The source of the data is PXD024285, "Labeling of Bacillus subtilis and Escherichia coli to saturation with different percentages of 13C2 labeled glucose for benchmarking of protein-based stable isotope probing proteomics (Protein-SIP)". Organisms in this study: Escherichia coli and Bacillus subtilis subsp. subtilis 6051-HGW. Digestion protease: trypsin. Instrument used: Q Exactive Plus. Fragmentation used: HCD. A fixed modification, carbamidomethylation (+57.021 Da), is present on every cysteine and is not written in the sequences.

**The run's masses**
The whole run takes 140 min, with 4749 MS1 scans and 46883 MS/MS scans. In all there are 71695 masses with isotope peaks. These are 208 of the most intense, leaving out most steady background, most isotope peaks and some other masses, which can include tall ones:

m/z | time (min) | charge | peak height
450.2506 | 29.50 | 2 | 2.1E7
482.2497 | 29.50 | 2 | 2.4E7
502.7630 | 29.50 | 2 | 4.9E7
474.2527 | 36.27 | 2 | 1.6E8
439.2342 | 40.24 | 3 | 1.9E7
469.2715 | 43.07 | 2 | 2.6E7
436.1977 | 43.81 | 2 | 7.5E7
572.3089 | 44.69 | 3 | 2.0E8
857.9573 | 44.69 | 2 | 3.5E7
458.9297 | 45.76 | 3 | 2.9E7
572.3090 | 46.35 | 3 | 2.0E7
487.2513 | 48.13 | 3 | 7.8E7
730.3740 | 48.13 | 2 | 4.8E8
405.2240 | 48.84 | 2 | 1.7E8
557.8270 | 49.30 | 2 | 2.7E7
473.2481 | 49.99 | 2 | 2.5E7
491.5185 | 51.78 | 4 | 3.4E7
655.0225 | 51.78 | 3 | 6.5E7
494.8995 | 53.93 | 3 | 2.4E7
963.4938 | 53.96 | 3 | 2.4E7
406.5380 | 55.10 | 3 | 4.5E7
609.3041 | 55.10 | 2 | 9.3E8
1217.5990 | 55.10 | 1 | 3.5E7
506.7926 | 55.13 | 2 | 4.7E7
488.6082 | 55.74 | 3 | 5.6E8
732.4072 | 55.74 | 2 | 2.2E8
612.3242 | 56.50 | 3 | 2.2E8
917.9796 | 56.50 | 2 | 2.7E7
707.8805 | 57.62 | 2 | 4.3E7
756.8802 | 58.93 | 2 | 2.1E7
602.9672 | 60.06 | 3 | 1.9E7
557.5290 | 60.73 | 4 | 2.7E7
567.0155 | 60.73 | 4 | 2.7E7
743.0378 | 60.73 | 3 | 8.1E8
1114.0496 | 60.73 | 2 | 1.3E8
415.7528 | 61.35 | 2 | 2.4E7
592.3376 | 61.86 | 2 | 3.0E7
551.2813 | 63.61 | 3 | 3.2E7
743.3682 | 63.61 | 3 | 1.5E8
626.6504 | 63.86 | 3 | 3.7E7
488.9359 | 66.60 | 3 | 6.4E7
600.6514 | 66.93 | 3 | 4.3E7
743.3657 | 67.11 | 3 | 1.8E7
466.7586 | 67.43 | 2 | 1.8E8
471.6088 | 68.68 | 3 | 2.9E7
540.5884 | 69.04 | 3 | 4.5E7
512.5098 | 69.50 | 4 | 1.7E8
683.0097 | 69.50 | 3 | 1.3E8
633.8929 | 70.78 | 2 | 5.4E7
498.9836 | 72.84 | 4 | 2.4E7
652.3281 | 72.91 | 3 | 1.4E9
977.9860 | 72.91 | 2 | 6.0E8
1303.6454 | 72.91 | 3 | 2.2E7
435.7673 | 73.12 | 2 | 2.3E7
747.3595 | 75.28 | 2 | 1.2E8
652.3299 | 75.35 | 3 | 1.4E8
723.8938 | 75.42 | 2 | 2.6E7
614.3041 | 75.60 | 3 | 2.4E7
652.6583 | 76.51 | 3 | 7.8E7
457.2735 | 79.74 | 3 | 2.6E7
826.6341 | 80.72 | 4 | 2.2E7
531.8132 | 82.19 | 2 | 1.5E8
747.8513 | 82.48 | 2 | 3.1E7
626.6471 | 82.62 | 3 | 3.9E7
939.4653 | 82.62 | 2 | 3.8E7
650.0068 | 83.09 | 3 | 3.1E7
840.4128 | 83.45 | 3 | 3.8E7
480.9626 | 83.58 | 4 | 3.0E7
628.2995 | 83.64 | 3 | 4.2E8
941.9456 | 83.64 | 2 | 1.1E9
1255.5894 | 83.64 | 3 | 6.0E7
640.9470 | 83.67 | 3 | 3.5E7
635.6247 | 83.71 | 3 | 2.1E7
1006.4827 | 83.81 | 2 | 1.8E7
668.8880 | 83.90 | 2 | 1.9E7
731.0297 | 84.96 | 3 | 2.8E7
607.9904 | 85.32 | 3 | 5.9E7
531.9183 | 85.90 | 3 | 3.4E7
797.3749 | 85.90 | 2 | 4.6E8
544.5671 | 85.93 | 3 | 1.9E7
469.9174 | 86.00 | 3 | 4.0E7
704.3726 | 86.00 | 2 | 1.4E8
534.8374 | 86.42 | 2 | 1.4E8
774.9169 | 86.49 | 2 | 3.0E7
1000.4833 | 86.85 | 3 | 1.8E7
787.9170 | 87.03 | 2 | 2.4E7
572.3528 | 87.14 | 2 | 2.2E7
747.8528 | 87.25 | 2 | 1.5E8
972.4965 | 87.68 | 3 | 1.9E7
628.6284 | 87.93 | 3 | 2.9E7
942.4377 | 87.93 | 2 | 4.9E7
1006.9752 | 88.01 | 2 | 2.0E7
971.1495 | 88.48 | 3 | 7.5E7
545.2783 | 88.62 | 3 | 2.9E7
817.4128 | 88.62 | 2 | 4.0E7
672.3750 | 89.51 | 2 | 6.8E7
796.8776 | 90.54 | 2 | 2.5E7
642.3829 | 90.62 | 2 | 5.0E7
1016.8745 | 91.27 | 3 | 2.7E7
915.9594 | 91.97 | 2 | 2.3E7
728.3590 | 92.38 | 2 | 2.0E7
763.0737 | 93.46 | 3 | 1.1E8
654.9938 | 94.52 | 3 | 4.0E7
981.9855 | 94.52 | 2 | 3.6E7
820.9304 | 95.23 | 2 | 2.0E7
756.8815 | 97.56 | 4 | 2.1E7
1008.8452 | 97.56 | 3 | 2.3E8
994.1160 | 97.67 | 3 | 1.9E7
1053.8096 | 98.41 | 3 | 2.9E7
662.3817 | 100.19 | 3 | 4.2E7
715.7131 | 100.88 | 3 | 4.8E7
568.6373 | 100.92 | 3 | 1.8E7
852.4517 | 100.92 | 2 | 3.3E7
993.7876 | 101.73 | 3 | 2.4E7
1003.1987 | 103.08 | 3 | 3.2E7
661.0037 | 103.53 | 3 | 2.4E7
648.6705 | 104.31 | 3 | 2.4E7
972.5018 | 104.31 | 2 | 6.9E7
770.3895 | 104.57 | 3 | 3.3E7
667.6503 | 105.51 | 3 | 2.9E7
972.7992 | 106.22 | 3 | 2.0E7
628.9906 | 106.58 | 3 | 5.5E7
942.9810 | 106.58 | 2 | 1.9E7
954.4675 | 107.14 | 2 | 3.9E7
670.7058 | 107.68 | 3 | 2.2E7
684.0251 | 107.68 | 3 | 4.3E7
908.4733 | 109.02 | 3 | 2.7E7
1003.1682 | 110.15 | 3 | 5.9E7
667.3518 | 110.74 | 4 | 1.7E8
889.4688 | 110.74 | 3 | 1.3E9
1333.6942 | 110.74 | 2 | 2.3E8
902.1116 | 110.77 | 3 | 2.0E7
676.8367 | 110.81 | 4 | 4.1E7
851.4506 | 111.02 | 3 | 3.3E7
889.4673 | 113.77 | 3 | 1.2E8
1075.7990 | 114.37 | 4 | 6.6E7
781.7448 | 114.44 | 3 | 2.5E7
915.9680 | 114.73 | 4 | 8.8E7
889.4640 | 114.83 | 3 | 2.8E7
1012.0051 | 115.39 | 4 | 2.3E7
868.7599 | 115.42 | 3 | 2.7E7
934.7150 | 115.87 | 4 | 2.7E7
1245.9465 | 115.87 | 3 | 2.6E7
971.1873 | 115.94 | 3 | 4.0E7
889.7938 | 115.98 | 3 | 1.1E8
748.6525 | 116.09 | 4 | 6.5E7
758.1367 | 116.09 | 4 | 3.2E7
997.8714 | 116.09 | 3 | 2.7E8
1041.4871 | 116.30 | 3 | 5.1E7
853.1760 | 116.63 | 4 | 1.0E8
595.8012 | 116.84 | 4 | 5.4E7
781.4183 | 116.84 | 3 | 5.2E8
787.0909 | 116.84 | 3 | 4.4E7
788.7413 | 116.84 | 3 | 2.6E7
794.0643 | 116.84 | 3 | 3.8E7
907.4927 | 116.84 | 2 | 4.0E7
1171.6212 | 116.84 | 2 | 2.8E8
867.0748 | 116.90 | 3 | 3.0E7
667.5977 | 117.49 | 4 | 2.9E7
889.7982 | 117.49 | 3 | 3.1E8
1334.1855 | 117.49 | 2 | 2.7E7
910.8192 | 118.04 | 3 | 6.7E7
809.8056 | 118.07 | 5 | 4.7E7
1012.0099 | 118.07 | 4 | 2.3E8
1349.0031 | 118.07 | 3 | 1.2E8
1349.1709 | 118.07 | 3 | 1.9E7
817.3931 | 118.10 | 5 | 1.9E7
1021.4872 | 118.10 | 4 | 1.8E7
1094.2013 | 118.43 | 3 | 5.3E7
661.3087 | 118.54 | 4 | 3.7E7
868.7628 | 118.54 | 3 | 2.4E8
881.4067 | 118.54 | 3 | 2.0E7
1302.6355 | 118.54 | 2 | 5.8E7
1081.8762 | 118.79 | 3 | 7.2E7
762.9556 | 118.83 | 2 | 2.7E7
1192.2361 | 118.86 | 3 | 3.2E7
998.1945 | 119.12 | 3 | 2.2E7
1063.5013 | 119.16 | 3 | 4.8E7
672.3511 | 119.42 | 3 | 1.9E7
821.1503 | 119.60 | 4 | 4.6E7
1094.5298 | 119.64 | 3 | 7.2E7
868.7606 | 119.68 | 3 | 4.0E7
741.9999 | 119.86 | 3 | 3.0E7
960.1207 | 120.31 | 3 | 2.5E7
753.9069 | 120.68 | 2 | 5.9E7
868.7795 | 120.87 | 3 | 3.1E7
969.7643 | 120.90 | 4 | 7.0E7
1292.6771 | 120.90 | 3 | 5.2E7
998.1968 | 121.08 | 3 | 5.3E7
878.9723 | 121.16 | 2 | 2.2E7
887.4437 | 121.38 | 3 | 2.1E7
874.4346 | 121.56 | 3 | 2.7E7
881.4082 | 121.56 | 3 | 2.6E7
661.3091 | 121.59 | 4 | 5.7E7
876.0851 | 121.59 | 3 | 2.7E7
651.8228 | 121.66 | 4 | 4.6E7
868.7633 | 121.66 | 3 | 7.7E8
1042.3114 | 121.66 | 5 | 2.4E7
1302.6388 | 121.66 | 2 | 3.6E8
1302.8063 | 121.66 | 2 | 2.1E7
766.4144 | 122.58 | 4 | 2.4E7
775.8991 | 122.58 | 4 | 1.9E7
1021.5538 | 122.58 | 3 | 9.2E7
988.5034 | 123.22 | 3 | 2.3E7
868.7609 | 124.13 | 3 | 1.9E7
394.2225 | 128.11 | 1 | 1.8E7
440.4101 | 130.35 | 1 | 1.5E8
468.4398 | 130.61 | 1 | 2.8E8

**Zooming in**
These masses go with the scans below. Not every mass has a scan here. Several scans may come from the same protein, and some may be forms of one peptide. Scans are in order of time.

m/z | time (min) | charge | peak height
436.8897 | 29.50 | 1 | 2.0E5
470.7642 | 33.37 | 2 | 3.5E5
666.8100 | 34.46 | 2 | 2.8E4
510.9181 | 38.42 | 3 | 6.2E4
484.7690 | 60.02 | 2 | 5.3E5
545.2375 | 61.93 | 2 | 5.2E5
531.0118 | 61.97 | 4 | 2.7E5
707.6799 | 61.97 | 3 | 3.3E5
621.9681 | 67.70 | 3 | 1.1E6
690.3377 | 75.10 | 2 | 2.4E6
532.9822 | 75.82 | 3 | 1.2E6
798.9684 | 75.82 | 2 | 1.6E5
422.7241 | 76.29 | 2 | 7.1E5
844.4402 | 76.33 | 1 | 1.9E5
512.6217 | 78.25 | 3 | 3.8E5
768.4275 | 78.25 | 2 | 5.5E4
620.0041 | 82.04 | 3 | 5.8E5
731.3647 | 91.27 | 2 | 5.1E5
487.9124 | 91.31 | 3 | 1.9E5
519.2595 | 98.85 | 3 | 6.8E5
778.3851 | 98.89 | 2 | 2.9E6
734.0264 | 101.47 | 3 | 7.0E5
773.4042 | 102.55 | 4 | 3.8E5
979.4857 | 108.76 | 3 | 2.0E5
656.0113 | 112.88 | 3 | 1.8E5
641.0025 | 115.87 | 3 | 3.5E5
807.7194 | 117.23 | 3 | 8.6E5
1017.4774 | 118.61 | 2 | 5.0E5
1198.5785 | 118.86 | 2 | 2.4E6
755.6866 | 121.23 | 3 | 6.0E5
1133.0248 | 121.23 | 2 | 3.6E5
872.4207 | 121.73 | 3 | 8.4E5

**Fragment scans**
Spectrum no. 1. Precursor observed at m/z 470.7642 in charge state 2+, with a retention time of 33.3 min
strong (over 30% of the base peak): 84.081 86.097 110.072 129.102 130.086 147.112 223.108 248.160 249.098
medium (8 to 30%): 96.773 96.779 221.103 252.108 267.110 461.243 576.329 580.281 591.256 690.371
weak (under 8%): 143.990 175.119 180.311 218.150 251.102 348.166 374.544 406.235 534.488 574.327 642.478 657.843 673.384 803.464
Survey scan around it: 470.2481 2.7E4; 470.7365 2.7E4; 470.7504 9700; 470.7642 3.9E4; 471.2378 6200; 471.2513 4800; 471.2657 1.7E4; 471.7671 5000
Putative peptide: HNINTITK, probability 0.99
Source protein: Manganese-binding lipoprotein MntA (mntA, O34385)
Ion assignments:
| m/z | ion |
|---|---|
| 84.081 | K-17 immonium |
| 86.097 | L/I immonium |
| 110.072 | H immonium |
| 129.102 | y1-18 |
| 130.086 | y1-17 |
| 147.112 | y1 |
| 248.160 | y2 |
| 252.108 | b2 |
| 348.166 | b3-17 |
| 576.329 | y5 |
| 580.281 | b5 |
| 803.464 | y7 |

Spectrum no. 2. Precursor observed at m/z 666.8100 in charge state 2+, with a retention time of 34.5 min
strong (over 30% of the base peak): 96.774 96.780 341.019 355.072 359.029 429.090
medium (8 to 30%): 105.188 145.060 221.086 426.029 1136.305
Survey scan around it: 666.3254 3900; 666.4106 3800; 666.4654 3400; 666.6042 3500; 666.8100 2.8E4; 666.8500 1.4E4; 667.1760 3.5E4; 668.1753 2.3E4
Putative peptide: no peptide assigned

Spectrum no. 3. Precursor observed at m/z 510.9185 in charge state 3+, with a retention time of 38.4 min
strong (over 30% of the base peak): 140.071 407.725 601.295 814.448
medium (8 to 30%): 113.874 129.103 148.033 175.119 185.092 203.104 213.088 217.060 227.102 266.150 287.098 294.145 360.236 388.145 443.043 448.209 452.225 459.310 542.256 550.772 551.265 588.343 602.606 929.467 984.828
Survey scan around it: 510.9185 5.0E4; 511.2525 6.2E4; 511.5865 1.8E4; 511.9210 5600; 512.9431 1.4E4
Putative peptide: ETVTGNDPEEVGKR, probability 0.99
Source protein: Porphobilinogen deaminase (hemC, P16616)
Ion assignments:
| m/z | ion |
|---|---|
| 175.119 | y1 |
| 203.104 | a2 |
| 213.088 | b2-18 |
| 227.102 | int. PE |
| 287.098 | int. GND |
| 360.236 | y3 |
| 388.145 | int. TGND |
| 407.725 | y7(2+) |
| 459.310 | y4 |
| 542.256 | y10-17(2+) |
| 550.772 | y10(2+) |
| 588.343 | y5 |
| 601.295 | y11(2+) |
| 814.448 | y7 |
| 929.467 | y8 |

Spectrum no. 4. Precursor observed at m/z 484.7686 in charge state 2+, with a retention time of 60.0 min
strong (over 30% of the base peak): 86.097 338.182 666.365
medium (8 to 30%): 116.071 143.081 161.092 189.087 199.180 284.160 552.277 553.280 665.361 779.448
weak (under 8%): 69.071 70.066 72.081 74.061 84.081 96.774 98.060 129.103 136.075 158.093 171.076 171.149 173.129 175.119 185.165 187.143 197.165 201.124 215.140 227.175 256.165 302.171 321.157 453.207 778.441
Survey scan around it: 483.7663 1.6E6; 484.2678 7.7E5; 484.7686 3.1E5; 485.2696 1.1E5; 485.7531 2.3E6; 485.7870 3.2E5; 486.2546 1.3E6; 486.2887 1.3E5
Putative peptide: no reliable match
Some peaks fit a peptide that may have been co-isolated: STIIVDYR, 2+, precursor 483.77. Ions: y1 175.119, b2 189.087, b3 302.171, y2 338.182, y3 453.207, y4 552.277, y5 665.361, y6 778.441

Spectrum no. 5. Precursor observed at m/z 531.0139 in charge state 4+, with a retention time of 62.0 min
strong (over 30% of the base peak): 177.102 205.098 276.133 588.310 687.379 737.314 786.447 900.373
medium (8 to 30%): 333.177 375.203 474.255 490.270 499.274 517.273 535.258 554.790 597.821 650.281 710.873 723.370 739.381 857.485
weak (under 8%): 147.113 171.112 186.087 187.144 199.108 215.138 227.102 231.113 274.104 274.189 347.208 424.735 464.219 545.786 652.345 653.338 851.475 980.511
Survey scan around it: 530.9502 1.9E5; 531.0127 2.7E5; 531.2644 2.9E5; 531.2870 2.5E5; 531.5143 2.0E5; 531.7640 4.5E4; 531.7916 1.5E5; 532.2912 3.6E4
Putative peptide: EKGHTVTIGGQLYSDAMGEK, probability 0.99
Source protein: Manganese-binding lipoprotein MntA (mntA, O34385)
Ion assignments:
| m/z | ion |
|---|---|
| 147.113 | y1 |
| 274.104 | int. SDA |
| 333.177 | y3 |
| 424.735 | b8-18(2+) |
| 464.219 | y4 |
| 535.258 | y5 |
| 545.786 | b11-18(2+) |
| 554.790 | b11(2+) |
| 650.281 | y6 |
| 652.345 | b6 |
| 737.314 | y7 |
| 900.373 | y8 |
| 980.511 | b10 |
Another precursor seems to contribute: GFAVVANEVR, 2+, precursor 531.29. Ions: b2 205.098, y2 274.189, b3 276.133, b4 375.203, y4 517.273, y5 588.310, y6 687.379, y7 786.447, y8 857.485

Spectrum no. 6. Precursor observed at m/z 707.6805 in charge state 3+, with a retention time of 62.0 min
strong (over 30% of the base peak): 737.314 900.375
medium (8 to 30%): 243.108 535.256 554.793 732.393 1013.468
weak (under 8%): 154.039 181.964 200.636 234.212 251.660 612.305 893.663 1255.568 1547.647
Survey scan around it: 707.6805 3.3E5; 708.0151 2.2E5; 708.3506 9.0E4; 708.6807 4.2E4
Same neutral mass as scan 5, at another charge and at about the same time. The peaks in common include scan 5's b11(2+), y5, y7 and y8.
Putative peptide: EKGHTVTIGGQLYSDAMGEK, probability 0.90
Source protein: Manganese-binding lipoprotein MntA (mntA, O34385)
Ion assignments:
| m/z | ion |
|---|---|
| 243.108 | int. GGQ |
| 535.256 | y5 |
| 554.793 | b11(2+) |
| 737.314 | y7 |
| 900.375 | y8 |
| 1013.468 | y9 |
| 1255.568 | y12 |

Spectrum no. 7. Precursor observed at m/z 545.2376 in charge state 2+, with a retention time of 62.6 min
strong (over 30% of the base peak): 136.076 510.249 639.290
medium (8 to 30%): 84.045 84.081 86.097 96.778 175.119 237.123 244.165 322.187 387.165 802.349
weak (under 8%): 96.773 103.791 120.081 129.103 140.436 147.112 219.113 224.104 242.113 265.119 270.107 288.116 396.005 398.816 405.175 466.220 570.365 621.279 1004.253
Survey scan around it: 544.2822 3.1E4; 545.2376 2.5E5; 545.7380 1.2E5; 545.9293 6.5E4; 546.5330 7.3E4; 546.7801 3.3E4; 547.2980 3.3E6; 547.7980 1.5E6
Putative peptide: EGTYEGMFR, probability 0.99
Source protein: Manganese-binding lipoprotein MntA (mntA, O34385)
Ion assignments:
| m/z | ion |
|---|---|
| 84.045 | E-18 immonium |
| 120.081 | F immonium |
| 136.076 | Y immonium |
| 175.119 | y1 |
| 237.123 | int. TY-28 |
| 265.119 | int. TY |
| 270.107 | b3-18 |
| 288.116 | b3 |
| 322.187 | y2 |
| 510.249 | y4 |
| 621.279 | y5-18 |
| 639.290 | y5 |
| 802.349 | y6 |

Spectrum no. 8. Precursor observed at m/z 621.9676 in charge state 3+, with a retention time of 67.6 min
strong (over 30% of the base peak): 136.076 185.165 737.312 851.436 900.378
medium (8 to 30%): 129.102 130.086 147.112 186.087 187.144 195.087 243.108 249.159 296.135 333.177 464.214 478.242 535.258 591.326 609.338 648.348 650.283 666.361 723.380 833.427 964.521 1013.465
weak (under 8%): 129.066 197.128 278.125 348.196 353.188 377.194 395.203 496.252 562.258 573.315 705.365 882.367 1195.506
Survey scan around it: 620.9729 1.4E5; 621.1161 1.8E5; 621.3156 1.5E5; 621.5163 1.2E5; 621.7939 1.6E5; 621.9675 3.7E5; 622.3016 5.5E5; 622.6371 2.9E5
Relative to scan 6, the neutral mass is about 257.14 Da lighter. The peaks in common include that scan's y5, y7, y8 and y9.
Putative peptide: GHTVTIGGQLYSDAMGEK, probability 0.99
Source protein: Manganese-binding lipoprotein MntA (mntA, O34385)
Ion assignments:
| m/z | ion |
|---|---|
| 129.102 | y1-18 |
| 130.086 | y1-17 |
| 136.076 | Y immonium |
| 147.112 | y1 |
| 186.087 | int. GQ |
| 195.087 | b2 |
| 243.108 | int. GGQ |
| 278.125 | b3-18 |
| 296.135 | b3 |
| 333.177 | y3 |
| 353.188 | b8-18(2+) |
| 377.194 | b4-18 |
| 395.203 | b4 |
| 464.214 | y4 |
| 478.242 | b5-18 |
| 496.252 | b5 |
| 535.258 | y5 |
| 562.258 | y10-18(2+) |
| 591.326 | b6-18 |
| 609.338 | b6 |
| 648.348 | b7-18 |
| 650.283 | y6 |
| 666.361 | b7 |
| 705.365 | b8-18 |
| 723.380 | b8 |
| 737.312 | y7 |
| 833.427 | b9-18 |
| 851.436 | b9 |
| 882.367 | y8-18 |
| 900.378 | y8 |
| 964.521 | b10 |
| 1013.465 | y9 |

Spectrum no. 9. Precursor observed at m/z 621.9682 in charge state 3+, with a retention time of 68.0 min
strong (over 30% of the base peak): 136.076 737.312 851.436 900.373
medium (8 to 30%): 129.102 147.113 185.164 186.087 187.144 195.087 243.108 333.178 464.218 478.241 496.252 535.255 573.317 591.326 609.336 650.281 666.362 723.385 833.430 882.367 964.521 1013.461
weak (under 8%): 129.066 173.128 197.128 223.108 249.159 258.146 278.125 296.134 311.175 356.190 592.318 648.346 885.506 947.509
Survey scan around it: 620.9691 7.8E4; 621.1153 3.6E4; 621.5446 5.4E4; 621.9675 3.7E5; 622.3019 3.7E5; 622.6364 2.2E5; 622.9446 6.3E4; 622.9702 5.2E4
Same precursor as scan 8 and at about the same time. Recurring here: scan 8's y1, y3, y4, y5, y6, y7, y8 and y9.
Putative peptide: GHTVTIGGQLYSDAMGEK, probability 0.99
Source protein: Manganese-binding lipoprotein MntA (mntA, O34385)
Ion assignments:
| m/z | ion |
|---|---|
| 129.102 | y1-18 |
| 136.076 | Y immonium |
| 147.113 | y1 |
| 186.087 | int. GQ |
| 195.087 | b2 |
| 243.108 | int. GGQ |
| 258.146 | y2-18 |
| 278.125 | b3-18 |
| 296.134 | b3 |
| 333.178 | y3 |
| 356.190 | int. IGGQ |
| 464.218 | y4 |
| 478.241 | b5-18 |
| 496.252 | b5 |
| 535.255 | y5 |
| 591.326 | b6-18 |
| 609.336 | b6 |
| 648.346 | b7-18 |
| 650.281 | y6 |
| 666.362 | b7 |
| 723.385 | b8 |
| 737.312 | y7 |
| 833.430 | b9-18 |
| 851.436 | b9 |
| 882.367 | y8-18 |
| 900.373 | y8 |
| 964.521 | b10 |
| 1013.461 | y9 |

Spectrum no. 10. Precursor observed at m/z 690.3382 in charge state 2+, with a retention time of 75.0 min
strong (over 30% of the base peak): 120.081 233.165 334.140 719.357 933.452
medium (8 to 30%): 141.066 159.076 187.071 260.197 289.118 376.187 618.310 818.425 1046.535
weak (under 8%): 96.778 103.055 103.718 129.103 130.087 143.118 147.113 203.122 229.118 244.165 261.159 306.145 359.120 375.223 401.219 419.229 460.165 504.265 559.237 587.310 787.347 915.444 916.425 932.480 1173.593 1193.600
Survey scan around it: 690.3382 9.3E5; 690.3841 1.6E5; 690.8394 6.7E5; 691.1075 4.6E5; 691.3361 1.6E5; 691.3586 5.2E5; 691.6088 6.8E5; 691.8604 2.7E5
Putative peptide: GEFLALCGPSGSGK, probability 0.35
Source protein: Lipoprotein ABC transporter ATP-binding protein LolD (Z1552, A0A9Q7EDB0, Escherichia coli), if the peptide is right
Ion assignments:
| m/z | ion |
|---|---|
| 120.081 | F immonium |
| 129.103 | y1-18 |
| 130.087 | y1-17 |
| 147.113 | y1 |
| 159.076 | a2 |
| 187.071 | b2 |
| 233.165 | int. FL-28 |
| 261.159 | int. FL |
| 306.145 | a3 |
| 334.140 | b3 |
| 915.444 | y10-18 |
| 916.425 | y10-17 |
| 933.452 | y10 |
| 1046.535 | y11 |
| 1193.600 | y12 |

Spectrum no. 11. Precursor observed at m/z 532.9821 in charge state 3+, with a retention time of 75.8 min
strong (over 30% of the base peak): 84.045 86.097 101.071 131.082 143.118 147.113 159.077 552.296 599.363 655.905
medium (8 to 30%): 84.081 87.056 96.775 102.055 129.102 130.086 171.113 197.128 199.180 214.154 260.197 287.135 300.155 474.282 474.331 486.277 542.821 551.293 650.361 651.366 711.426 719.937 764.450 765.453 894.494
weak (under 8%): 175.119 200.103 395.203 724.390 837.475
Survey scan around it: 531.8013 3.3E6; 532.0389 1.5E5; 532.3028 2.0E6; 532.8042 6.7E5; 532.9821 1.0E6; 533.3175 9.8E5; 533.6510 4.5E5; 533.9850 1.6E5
Putative peptide: SAQLLIERPDLTIK, probability 0.99
Source protein: Porphobilinogen deaminase (hemC, P16616)
Ion assignments:
| m/z | ion |
|---|---|
| 84.045 | E-18 immonium |
| 84.081 | K-17 immonium |
| 86.097 | L/I immonium |
| 101.071 | Q immonium |
| 102.055 | E immonium |
| 129.102 | y1-18 |
| 130.086 | y1-17 |
| 131.082 | a2 |
| 147.113 | y1 |
| 159.077 | b2 |
| 200.103 | int. AQ |
| 260.197 | y2 |
| 287.135 | b3 |
| 474.331 | y4 |
| 486.277 | y8(2+) |
| 542.821 | y9(2+) |
| 599.363 | y10(2+) |
| 655.905 | y11(2+) |
| 711.426 | y12-17(2+) |
| 719.937 | y12(2+) |
Another precursor seems to contribute: GLELVGVGYR, 2+, precursor 531.80. Ions: b2 171.113, y1 175.119, b3 300.155, y3 395.203, y5 551.293, y6 650.361

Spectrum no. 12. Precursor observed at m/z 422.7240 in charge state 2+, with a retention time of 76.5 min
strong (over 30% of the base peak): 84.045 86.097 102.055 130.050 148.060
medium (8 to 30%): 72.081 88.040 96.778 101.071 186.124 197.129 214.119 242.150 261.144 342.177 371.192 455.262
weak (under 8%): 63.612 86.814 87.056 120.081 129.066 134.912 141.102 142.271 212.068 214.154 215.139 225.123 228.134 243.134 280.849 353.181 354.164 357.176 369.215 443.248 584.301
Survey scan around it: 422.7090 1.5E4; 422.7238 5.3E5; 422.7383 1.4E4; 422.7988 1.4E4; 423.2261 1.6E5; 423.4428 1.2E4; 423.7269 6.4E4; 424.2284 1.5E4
Putative peptide: NVQLELE, probability 0.99
Source protein: RNA-binding protein Hfq (hfq, O31796)
Ion assignments:
| m/z | ion |
|---|---|
| 72.081 | V immonium |
| 84.045 | E-18 immonium |
| 86.097 | L/I immonium |
| 87.056 | a1 |
| 101.071 | Q immonium |
| 102.055 | E immonium |
| 130.050 | y1-18 |
| 148.060 | y1 |
| 186.124 | a2 |
| 214.119 | b2 |
| 214.154 | int. QL-28 |
| 228.134 | int. VQ |
| 242.150 | int. QL |
| 243.134 | y2-18 |
| 261.144 | y2 |
| 342.177 | b3 |
| 353.181 | int. QLE-18 |
| 371.192 | int. QLE |
| 455.262 | b4 |
| 584.301 | b5 |

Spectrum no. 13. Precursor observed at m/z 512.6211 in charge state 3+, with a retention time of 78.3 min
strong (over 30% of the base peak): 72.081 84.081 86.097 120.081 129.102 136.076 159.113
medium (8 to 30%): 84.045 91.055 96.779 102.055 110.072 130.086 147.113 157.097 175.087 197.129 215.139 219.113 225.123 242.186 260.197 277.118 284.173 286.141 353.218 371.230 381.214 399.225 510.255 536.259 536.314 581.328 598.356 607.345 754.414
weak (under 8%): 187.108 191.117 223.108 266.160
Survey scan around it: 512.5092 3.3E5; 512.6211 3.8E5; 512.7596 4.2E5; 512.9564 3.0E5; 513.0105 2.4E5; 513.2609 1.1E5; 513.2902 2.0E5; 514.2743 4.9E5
Putative peptide: LKEINPSFAFEIK, probability 0.99
Source protein: Porphobilinogen deaminase (hemC, P16616)
Ion assignments:
| m/z | ion |
|---|---|
| 84.045 | E-18 immonium |
| 84.081 | K-17 immonium |
| 86.097 | L/I immonium |
| 102.055 | E immonium |
| 120.081 | F immonium |
| 129.102 | y1-18 |
| 130.086 | y1-17 |
| 147.113 | y1 |
| 242.186 | b2 |
| 260.197 | y2 |
| 353.218 | b3-18 |
| 371.230 | b3 |
| 536.314 | y4 |
| 581.328 | b5-17 |
| 598.356 | b5 |
| 607.345 | y5 |
| 754.414 | y6 |

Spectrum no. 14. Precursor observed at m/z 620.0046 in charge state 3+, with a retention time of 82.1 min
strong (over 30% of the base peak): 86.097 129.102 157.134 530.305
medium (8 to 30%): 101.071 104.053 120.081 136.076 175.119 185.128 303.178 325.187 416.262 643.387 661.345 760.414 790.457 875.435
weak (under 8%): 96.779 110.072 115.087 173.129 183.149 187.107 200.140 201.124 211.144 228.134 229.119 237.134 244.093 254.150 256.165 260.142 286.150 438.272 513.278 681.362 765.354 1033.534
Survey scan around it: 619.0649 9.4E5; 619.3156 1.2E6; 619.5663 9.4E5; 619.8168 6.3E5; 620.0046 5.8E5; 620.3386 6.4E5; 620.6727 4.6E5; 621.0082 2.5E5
Putative peptide: MKPINIQDQFLNQIR, probability 0.98
Source protein: RNA-binding protein Hfq (hfq, O31796)
Ion assignments:
| m/z | ion |
|---|---|
| 86.097 | L/I immonium |
| 101.071 | Q immonium |
| 104.053 | M immonium |
| 120.081 | F immonium |
| 175.119 | y1 |
| 183.149 | int. PI-28 |
| 200.140 | int. IN-28 |
| 211.144 | int. PI |
| 228.134 | int. IN |
| 244.093 | int. QD |
| 260.142 | b2 |
| 325.187 | int. PIN |
| 416.262 | y3 |
| 438.272 | int. PINI |
| 513.278 | y4-17 |
| 530.305 | y4 |
| 643.387 | y5 |
| 790.457 | y6 |
| 1033.534 | y8 |
Another precursor seems to contribute: LAASLEEHVKEYDIDVMNLQR, 4+, precursor 619.07. Ions: b2 185.128, b3 256.165, y2 303.178, y5 661.345, y6 760.414, y7 875.435

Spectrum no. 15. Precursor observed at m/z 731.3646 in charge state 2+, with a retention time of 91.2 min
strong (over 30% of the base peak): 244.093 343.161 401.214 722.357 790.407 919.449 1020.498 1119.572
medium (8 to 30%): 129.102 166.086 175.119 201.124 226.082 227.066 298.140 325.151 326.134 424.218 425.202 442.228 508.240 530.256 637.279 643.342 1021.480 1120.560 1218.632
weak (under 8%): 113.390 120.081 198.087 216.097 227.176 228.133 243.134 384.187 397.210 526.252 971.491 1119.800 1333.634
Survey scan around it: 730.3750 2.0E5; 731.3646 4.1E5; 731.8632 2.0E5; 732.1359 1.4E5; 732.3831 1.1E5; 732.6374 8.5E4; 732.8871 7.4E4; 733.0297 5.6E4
Putative peptide: QDVVTEFLEPER, probability 0.99
Source protein: Porphobilinogen deaminase (hemC, P16616)
Ion assignments:
| m/z | ion |
|---|---|
| 120.081 | F immonium |
| 175.119 | y1 |
| 201.124 | int. VT |
| 216.097 | a2 |
| 226.082 | b2-18 |
| 227.066 | b2-17 |
| 243.134 | int. LE |
| 244.093 | b2 |
| 325.151 | b3-18 |
| 326.134 | b3-17 |
| 343.161 | b3 |
| 384.187 | y3-17 |
| 401.214 | y3 |
| 424.218 | b4-18 |
| 425.202 | b4-17 |
| 442.228 | b4 |
| 526.252 | b5-17 |
| 530.256 | y4 |
| 643.342 | y5 |
| 722.357 | p-18(2+) |
| 790.407 | y6 |
| 919.449 | y7 |
| 1020.498 | y8 |
| 1119.572 | y9 |
| 1218.632 | y10 |

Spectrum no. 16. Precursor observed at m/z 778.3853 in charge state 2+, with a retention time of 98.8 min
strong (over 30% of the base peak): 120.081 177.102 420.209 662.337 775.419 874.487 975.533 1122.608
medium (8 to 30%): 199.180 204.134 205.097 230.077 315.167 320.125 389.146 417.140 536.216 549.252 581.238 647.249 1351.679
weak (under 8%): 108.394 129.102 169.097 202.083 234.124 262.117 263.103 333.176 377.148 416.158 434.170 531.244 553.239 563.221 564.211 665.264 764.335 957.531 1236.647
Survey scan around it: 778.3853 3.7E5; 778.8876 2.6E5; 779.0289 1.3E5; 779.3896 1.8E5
Putative peptide: GFDNFTVLLESEGK, probability 0.99
Source protein: RNA-binding protein Hfq (hfq, O31796)
Ion assignments:
| m/z | ion |
|---|---|
| 120.081 | F immonium |
| 129.102 | y1-18 |
| 177.102 | a2 |
| 202.083 | int. DN-28 |
| 204.134 | y2 |
| 205.097 | b2 |
| 230.077 | int. DN |
| 234.124 | int. NF-28 |
| 262.117 | int. NF |
| 263.103 | int. FD |
| 315.167 | y3-18 |
| 320.125 | b3 |
| 333.176 | y3 |
| 377.148 | int. FDN |
| 416.158 | b4-18 |
| 417.140 | b4-17 |
| 420.209 | y4 |
| 434.170 | b4 |
| 531.244 | y5-18 |
| 549.252 | y5 |
| 553.239 | a5 |
| 563.221 | b5-18 |
| 564.211 | b5-17 |
| 581.238 | b5 |
| 662.337 | y6 |
| 665.264 | b6-17 |
| 775.419 | y7 |
| 874.487 | y8 |
| 957.531 | y9-18 |
| 975.533 | y9 |
| 1122.608 | y10 |
| 1236.647 | y11 |
| 1351.679 | y12 |

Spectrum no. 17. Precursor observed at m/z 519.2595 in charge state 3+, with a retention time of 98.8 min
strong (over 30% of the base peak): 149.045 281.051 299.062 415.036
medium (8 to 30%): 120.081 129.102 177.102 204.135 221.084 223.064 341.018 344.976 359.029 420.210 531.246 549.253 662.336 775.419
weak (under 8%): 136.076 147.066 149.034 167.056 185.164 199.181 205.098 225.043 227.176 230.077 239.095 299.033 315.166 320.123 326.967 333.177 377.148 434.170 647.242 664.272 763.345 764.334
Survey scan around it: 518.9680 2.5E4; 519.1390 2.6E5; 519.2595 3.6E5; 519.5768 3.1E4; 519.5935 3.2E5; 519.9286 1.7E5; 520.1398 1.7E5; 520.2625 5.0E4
The same neutral mass as scan 16, at another charge and at about the same time. Recurring here: scan 16's b3, b4, y2, y3, y4, y5, y6 and y7.
Putative peptide: GFDNFTVLLESEGK, probability 0.99
Source protein: RNA-binding protein Hfq (hfq, O31796)
Ion assignments:
| m/z | ion |
|---|---|
| 120.081 | F immonium |
| 129.102 | y1-18 |
| 177.102 | a2 |
| 204.135 | y2 |
| 205.098 | b2 |
| 315.166 | y3-18 |
| 320.123 | b3 |
| 333.177 | y3 |
| 377.148 | int. FDN |
| 420.210 | y4 |
| 434.170 | b4 |
| 531.246 | y5-18 |
| 549.253 | y5 |
| 662.336 | y6 |
| 664.272 | b6-18 |
| 763.345 | b7-18 |
| 764.334 | b7-17 |
| 775.419 | y7 |

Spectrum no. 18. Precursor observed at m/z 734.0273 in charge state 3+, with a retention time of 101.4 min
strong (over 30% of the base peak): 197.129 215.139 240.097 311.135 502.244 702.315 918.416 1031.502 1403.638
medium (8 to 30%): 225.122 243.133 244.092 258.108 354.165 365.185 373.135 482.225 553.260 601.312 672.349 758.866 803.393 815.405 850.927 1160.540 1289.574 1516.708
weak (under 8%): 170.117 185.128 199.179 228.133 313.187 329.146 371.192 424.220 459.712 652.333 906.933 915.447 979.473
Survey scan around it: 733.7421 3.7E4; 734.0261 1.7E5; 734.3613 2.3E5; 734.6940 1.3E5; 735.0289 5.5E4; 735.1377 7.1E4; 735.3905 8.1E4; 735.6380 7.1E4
Putative peptide: EIEQALLNEEIDMAVHSMK, probability 0.99
Source protein: Porphobilinogen deaminase (hemC, P16616)
Ion assignments:
| m/z | ion |
|---|---|
| 185.128 | int. AL |
| 215.139 | a2 |
| 225.122 | b2-18 |
| 228.133 | int. LN |
| 240.097 | int. EQ-18 |
| 243.133 | b2 |
| 244.092 | int. NE |
| 258.108 | int. EQ |
| 311.135 | int. EQA-18 |
| 313.187 | int. QAL |
| 329.146 | int. EQA |
| 354.165 | b3-18 |
| 365.185 | y3 |
| 371.192 | int. IEQ |
| 373.135 | int. NEE |
| 459.712 | y8(2+) |
| 482.225 | b4-18 |
| 502.244 | y4 |
| 553.260 | b5-18 |
| 601.312 | y5 |
| 672.349 | y6 |
| 702.315 | y12(2+) |
| 758.866 | y13(2+) |
| 803.393 | y7 |
| 815.405 | y14(2+) |
| 850.927 | y15(2+) |
| 918.416 | y8 |
| 979.473 | y17(2+) |
| 1031.502 | y9 |
| 1160.540 | y10 |
| 1289.574 | y11 |
| 1403.638 | y12 |
| 1516.708 | y13 |

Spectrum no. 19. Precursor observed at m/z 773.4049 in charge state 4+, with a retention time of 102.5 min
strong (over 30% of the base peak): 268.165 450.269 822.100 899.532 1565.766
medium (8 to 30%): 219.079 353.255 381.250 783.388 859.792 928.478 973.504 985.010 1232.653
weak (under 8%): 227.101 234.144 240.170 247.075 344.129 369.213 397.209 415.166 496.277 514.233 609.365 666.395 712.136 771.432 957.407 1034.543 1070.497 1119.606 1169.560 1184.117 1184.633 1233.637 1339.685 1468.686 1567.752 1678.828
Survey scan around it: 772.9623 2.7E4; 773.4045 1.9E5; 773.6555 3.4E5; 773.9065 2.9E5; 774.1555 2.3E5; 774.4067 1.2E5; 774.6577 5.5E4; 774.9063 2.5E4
Putative peptide: DMPAVLPEGLVIGCIPEREDPRDALISK, probability 0.90
Source protein: Porphobilinogen deaminase (hemC, P16616)
Ion assignments:
| m/z | ion |
|---|---|
| 219.079 | a2 |
| 227.101 | int. PE |
| 234.144 | y2 |
| 247.075 | b2 |
| 268.165 | y7(3+) |
| 344.129 | b3 |
| 381.250 | int. PAVL |
| 397.209 | int. LPEG |
| 415.166 | b4 |
| 450.269 | y8(2+) |
| 496.277 | int. PEGLV |
| 514.233 | b5 |
| 666.395 | int. PRDALI |
| 822.100 | y22(3+) |
| 859.792 | y23(3+) |
| 899.532 | y8 |
| 928.478 | y16(2+) |
| 985.010 | y17(2+) |
| 1034.543 | y18(2+) |
| 1119.606 | y20(2+) |
| 1184.117 | y21(2+) |
| 1232.653 | y22(2+) |

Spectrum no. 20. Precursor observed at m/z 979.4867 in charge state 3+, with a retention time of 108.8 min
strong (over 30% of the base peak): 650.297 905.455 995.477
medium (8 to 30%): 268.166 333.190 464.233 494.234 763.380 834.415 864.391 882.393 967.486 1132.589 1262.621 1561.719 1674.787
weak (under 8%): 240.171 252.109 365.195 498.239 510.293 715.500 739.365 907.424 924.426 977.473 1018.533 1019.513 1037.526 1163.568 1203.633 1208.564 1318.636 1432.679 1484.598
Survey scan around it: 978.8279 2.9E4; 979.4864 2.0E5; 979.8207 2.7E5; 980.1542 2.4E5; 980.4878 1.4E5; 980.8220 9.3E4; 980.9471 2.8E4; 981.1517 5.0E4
Putative peptide: NHLETETGIPAVIENDANIAALGEMWK, probability 0.98
Source protein: Glucokinase (glcK, P54495)
Ion assignments:
| m/z | ion |
|---|---|
| 252.109 | b2 |
| 268.166 | int. GIP |
| 333.190 | y2 |
| 365.195 | b3 |
| 464.233 | y3 |
| 494.234 | b4 |
| 498.239 | b9(2+) |
| 510.293 | int. PAVIE |
| 650.297 | y5 |
| 763.380 | y6 |
| 834.415 | y7 |
| 864.391 | b8-18 |
| 882.393 | b8 |
| 905.455 | y8 |
| 967.486 | a9 |
| 977.473 | b9-18 |
| 995.477 | b9 |
| 1018.533 | y9 |
| 1019.513 | y19-17(2+) |
| 1132.589 | y10 |
| 1163.568 | b11 |
| 1203.633 | y11 |
| 1262.621 | b12 |
| 1318.636 | y12 |
| 1432.679 | y13 |
| 1561.719 | y14 |
| 1674.787 | y15 |

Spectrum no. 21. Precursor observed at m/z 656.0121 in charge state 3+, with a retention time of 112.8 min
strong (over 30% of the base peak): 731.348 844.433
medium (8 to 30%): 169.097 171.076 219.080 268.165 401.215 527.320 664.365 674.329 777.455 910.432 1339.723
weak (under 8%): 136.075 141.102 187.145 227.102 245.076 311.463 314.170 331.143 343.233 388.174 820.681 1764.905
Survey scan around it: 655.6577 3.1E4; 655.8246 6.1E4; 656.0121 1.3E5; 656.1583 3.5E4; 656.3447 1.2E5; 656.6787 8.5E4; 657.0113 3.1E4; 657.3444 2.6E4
Putative peptide: DMPAVLPEGLVIGCIPER, probability 0.90
Source protein: Porphobilinogen deaminase (hemC, P16616)
Ion assignments:
| m/z | ion |
|---|---|
| 141.102 | int. PA-28 |
| 169.097 | int. PA |
| 219.080 | a2 |
| 227.102 | int. PE |
| 268.165 | int. PAV |
| 331.143 | int. IGC |
| 401.215 | y3 |
| 674.329 | y5 |
| 731.348 | y6 |
| 844.433 | y7 |
| 910.432 | b9 |

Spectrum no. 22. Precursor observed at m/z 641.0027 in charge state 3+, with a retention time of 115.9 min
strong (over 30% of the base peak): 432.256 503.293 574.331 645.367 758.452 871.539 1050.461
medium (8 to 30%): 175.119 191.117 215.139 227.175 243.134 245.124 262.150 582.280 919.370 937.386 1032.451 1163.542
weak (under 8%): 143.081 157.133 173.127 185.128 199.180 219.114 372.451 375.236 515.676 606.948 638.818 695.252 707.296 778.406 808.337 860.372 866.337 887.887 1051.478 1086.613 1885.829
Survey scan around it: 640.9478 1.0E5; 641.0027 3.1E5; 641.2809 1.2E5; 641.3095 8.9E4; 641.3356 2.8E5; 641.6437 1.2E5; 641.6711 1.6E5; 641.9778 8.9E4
Putative peptide: LETEDYDAIILAAAGLSR, probability 0.99
Source protein: Porphobilinogen deaminase (hemC, P16616)
Ion assignments:
| m/z | ion |
|---|---|
| 143.081 | int. AA |
| 157.133 | int. AI-28 |
| 175.119 | y1 |
| 185.128 | int. AI |
| 199.180 | int. II-28 |
| 215.139 | a2 |
| 227.175 | int. II |
| 243.134 | b2 |
| 245.124 | y2-17 |
| 262.150 | y2 |
| 375.236 | y3 |
| 432.256 | y4 |
| 503.293 | y5 |
| 574.331 | y6 |
| 645.367 | y7 |
| 758.452 | y8 |
| 866.337 | b7 |
| 871.539 | y9 |
| 919.370 | b8-18 |
| 937.386 | b8 |
| 1032.451 | b9-18 |
| 1050.461 | b9 |
| 1163.542 | b10 |

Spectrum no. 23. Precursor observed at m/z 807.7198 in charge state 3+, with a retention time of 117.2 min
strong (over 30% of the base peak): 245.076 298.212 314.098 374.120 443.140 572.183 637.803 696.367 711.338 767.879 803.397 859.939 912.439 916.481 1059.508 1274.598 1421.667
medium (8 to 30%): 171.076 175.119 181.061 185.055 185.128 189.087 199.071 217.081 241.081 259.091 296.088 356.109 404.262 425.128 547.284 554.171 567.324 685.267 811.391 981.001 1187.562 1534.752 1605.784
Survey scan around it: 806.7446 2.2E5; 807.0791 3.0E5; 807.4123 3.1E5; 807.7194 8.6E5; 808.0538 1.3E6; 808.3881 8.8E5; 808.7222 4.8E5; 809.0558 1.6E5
Putative peptide: ESDEELLALFSQFTDEYTKR, probability 0.99
Source protein: Porphobilinogen deaminase (hemC, P16616)
Ion assignments:
| m/z | ion |
|---|---|
| 175.119 | y1 |
| 185.128 | int. LA |
| 189.087 | a2 |
| 199.071 | b2-18 |
| 217.081 | b2 |
| 241.081 | int. EE-18 |
| 245.076 | int. DE |
| 259.091 | int. EE |
| 298.212 | int. LLA |
| 314.098 | b3-18 |
| 356.109 | int. DEE-18 |
| 374.120 | int. DEE |
| 404.262 | y3 |
| 443.140 | b4-18 |
| 567.324 | y4 |
| 572.183 | b5-18 |
| 637.803 | y10(2+) |
| 685.267 | b6-18 |
| 696.367 | y5 |
| 711.338 | y11(2+) |
| 767.879 | y12(2+) |
| 803.397 | y13(2+) |
| 811.391 | y6 |
| 859.939 | y14(2+) |
| 912.439 | y7 |
| 916.481 | y15(2+) |
| 981.001 | y16(2+) |
| 1059.508 | y8 |
| 1187.562 | y9 |
| 1274.598 | y10 |
| 1421.667 | y11 |
| 1534.752 | y12 |
| 1605.784 | y13 |

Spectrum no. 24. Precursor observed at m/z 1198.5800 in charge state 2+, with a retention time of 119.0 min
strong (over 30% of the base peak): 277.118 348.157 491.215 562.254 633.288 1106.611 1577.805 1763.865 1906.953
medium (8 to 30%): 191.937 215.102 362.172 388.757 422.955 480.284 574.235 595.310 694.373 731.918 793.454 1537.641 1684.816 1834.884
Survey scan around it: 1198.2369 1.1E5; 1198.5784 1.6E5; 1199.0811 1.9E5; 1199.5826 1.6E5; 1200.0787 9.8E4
Putative peptide: DVFEAAGENDEIALEVVDYVAK, probability 0.99
Source protein: Glucokinase (glcK, P54495)
Ion assignments:
| m/z | ion |
|---|---|
| 215.102 | b2 |
| 277.118 | int. FE |
| 348.157 | int. FEA |
| 362.172 | b3 |
| 480.284 | y4 |
| 491.215 | b4 |
| 562.254 | b5 |
| 595.310 | y5 |
| 633.288 | b6 |
| 694.373 | y6 |
| 793.454 | y7 |
| 1106.611 | y10 |
| 1577.805 | y14 |
| 1763.865 | y16 |
| 1834.884 | y17 |

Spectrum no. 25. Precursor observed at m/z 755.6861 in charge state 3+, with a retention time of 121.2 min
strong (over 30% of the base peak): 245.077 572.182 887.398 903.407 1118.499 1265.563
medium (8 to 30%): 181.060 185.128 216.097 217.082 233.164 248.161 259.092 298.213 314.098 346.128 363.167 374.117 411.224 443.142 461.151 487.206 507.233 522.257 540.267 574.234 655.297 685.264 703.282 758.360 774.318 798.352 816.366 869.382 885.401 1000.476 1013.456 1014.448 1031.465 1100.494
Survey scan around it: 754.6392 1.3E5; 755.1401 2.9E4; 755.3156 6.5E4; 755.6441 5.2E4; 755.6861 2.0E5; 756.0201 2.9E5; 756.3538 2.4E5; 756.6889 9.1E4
Against scan 23, the neutral mass is about 156.10 Da lighter. Shared peaks include that scan's b2. Shifted by that mass: that scan's y3 to 248.161 (y2 here), y4 to 411.224 (y3 here), y5 to 540.267 (y4 here), y6 to 655.297 (y5 here), y8 to 903.407 (y7 here).
Putative peptide: ESDEELLALFSQFTDEYTK, probability 0.99
Source protein: Porphobilinogen deaminase (hemC, P16616)
Ion assignments:
| m/z | ion |
|---|---|
| 185.128 | int. LA |
| 216.097 | int. SQ |
| 217.082 | b2 |
| 245.077 | int. DE |
| 248.161 | y2 |
| 259.092 | int. EE |
| 298.213 | int. LLA |
| 314.098 | b3-18 |
| 363.167 | int. FSQ |
| 374.117 | int. DEE |
| 411.224 | y3 |
| 443.142 | b4-18 |
| 461.151 | b4 |
| 487.206 | int. DEEL |
| 507.233 | y8-18(2+) |
| 522.257 | y4-18 |
| 540.267 | y4 |
| 572.182 | b5-18 |
| 655.297 | y5 |
| 685.264 | b6-18 |
| 703.282 | b6 |
| 798.352 | b7-18 |
| 816.366 | b7 |
| 869.382 | b8-18 |
| 885.401 | y7-18 |
| 887.398 | b8 |
| 903.407 | y7 |
| 1000.476 | b9 |
| 1013.456 | y8-18 |
| 1014.448 | y8-17 |
| 1031.465 | y8 |
| 1100.494 | y9-18 |
| 1118.499 | y9 |
| 1265.563 | y10 |

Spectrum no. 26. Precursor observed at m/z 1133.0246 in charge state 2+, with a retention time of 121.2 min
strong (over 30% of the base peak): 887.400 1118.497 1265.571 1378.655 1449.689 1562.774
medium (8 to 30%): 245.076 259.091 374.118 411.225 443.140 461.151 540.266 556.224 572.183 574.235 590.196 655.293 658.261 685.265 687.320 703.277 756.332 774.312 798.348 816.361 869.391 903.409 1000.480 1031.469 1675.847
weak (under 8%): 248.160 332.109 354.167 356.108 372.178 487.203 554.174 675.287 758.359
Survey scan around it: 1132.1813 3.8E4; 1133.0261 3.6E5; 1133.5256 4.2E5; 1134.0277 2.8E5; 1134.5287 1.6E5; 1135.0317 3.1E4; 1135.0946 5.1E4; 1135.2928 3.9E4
Same neutral mass as scan 25, in a different charge state and at about the same time. Recurring here: that scan's y2, y3, y4, y5, y7, y8, y9 and y10.
Putative peptide: ESDEELLALFSQFTDEYTK, probability 0.99
Source protein: Porphobilinogen deaminase (hemC, P16616)
Ion assignments:
| m/z | ion |
|---|---|
| 245.076 | int. DE |
| 248.160 | y2 |
| 259.091 | int. EE |
| 332.109 | b3 |
| 354.167 | int. EEL-18 |
| 356.108 | int. DEE-18 |
| 372.178 | int. EEL |
| 374.118 | int. DEE |
| 411.225 | y3 |
| 443.140 | b4-18 |
| 461.151 | b4 |
| 487.203 | int. DEEL |
| 540.266 | y4 |
| 572.183 | b5-18 |
| 590.196 | b5 |
| 655.293 | y5 |
| 675.287 | a6 |
| 685.265 | b6-18 |
| 703.277 | b6 |
| 798.348 | b7-18 |
| 816.361 | b7 |
| 869.391 | b8-18 |
| 887.400 | b8 |
| 903.409 | y7 |
| 1000.480 | b9 |
| 1031.469 | y8 |
| 1118.497 | y9 |
| 1265.571 | y10 |
| 1378.655 | y11 |
| 1449.689 | y12 |
| 1562.774 | y13 |
| 1675.847 | y14 |

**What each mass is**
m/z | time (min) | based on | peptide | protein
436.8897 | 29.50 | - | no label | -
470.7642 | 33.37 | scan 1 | HNINTITK | mntA
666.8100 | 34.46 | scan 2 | no label | -
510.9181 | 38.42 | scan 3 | ETVTGNDPEEVGKR | hemC
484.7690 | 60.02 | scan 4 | no label | -
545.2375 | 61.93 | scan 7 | EGTYEGMFR | mntA
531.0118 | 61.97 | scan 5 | EKGHTVTIGGQLYSDAMGEK | mntA
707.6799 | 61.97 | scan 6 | EKGHTVTIGGQLYSDAMGEK | mntA
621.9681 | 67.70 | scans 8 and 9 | GHTVTIGGQLYSDAMGEK | mntA
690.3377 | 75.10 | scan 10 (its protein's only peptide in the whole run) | GEFLALCGPSGSGK (only a guess) | Lipoprotein ABC transporter ATP-binding protein LolD (A0A9Q7EDB0), if the peptide is right (rests on one peptide)
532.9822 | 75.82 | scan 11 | SAQLLIERPDLTIK | hemC
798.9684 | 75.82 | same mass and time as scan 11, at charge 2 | SAQLLIERPDLTIK | hemC
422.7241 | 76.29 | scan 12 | NVQLELE | hfq
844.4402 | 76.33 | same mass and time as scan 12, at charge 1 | NVQLELE | hfq
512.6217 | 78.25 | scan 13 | LKEINPSFAFEIK | hemC
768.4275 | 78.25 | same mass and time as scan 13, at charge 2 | LKEINPSFAFEIK | hemC
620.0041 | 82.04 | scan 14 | MKPINIQDQFLNQIR | hfq
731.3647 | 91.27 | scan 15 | QDVVTEFLEPER | hemC
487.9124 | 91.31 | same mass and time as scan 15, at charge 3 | QDVVTEFLEPER | hemC
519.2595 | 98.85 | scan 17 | GFDNFTVLLESEGK | hfq
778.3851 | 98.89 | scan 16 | GFDNFTVLLESEGK | hfq
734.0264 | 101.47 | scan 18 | EIEQALLNEEIDMAVHSMK | hemC
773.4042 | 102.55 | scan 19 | DMPAVLPEGLVIGCIPEREDPRDALISK | hemC
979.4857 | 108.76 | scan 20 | NHLETETGIPAVIENDANIAALGEMWK | glcK
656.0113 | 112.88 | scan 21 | DMPAVLPEGLVIGCIPER | hemC
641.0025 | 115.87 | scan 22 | LETEDYDAIILAAAGLSR | hemC
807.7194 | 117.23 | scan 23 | ESDEELLALFSQFTDEYTKR | hemC
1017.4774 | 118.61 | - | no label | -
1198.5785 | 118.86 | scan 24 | DVFEAAGENDEIALEVVDYVAK | glcK
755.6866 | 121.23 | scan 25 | ESDEELLALFSQFTDEYTK | hemC
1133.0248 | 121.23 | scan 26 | ESDEELLALFSQFTDEYTK | hemC
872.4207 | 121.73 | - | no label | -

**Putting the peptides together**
- Scans 1, 5, 6, 7, 8 and 9: 4 peptides of Manganese-binding lipoprotein MntA (mntA, O34385). These scans cover residues 264-283 and 287-303 of its 306 residues.
- Scans 3, 11, 13, 15, 18, 19, 21, 22, 23, 25 and 26: 10 peptides of Porphobilinogen deaminase (hemC, P16616). These scans cover residues 26-38, 64-110, 132-145, 158-175, 180-191, 207-226 and 275-288 of its 314 residues.
- Scans 12, 14, 16 and 17: 3 peptides of RNA-binding protein Hfq (hfq, O31796). These scans cover residues 1-15, 37-50 and 67-73 of its 73 residues.
- Scans 20 and 24: 2 peptides of Glucokinase (glcK, P54495). These scans cover residues 97-123 and 219-240 of its 321 residues.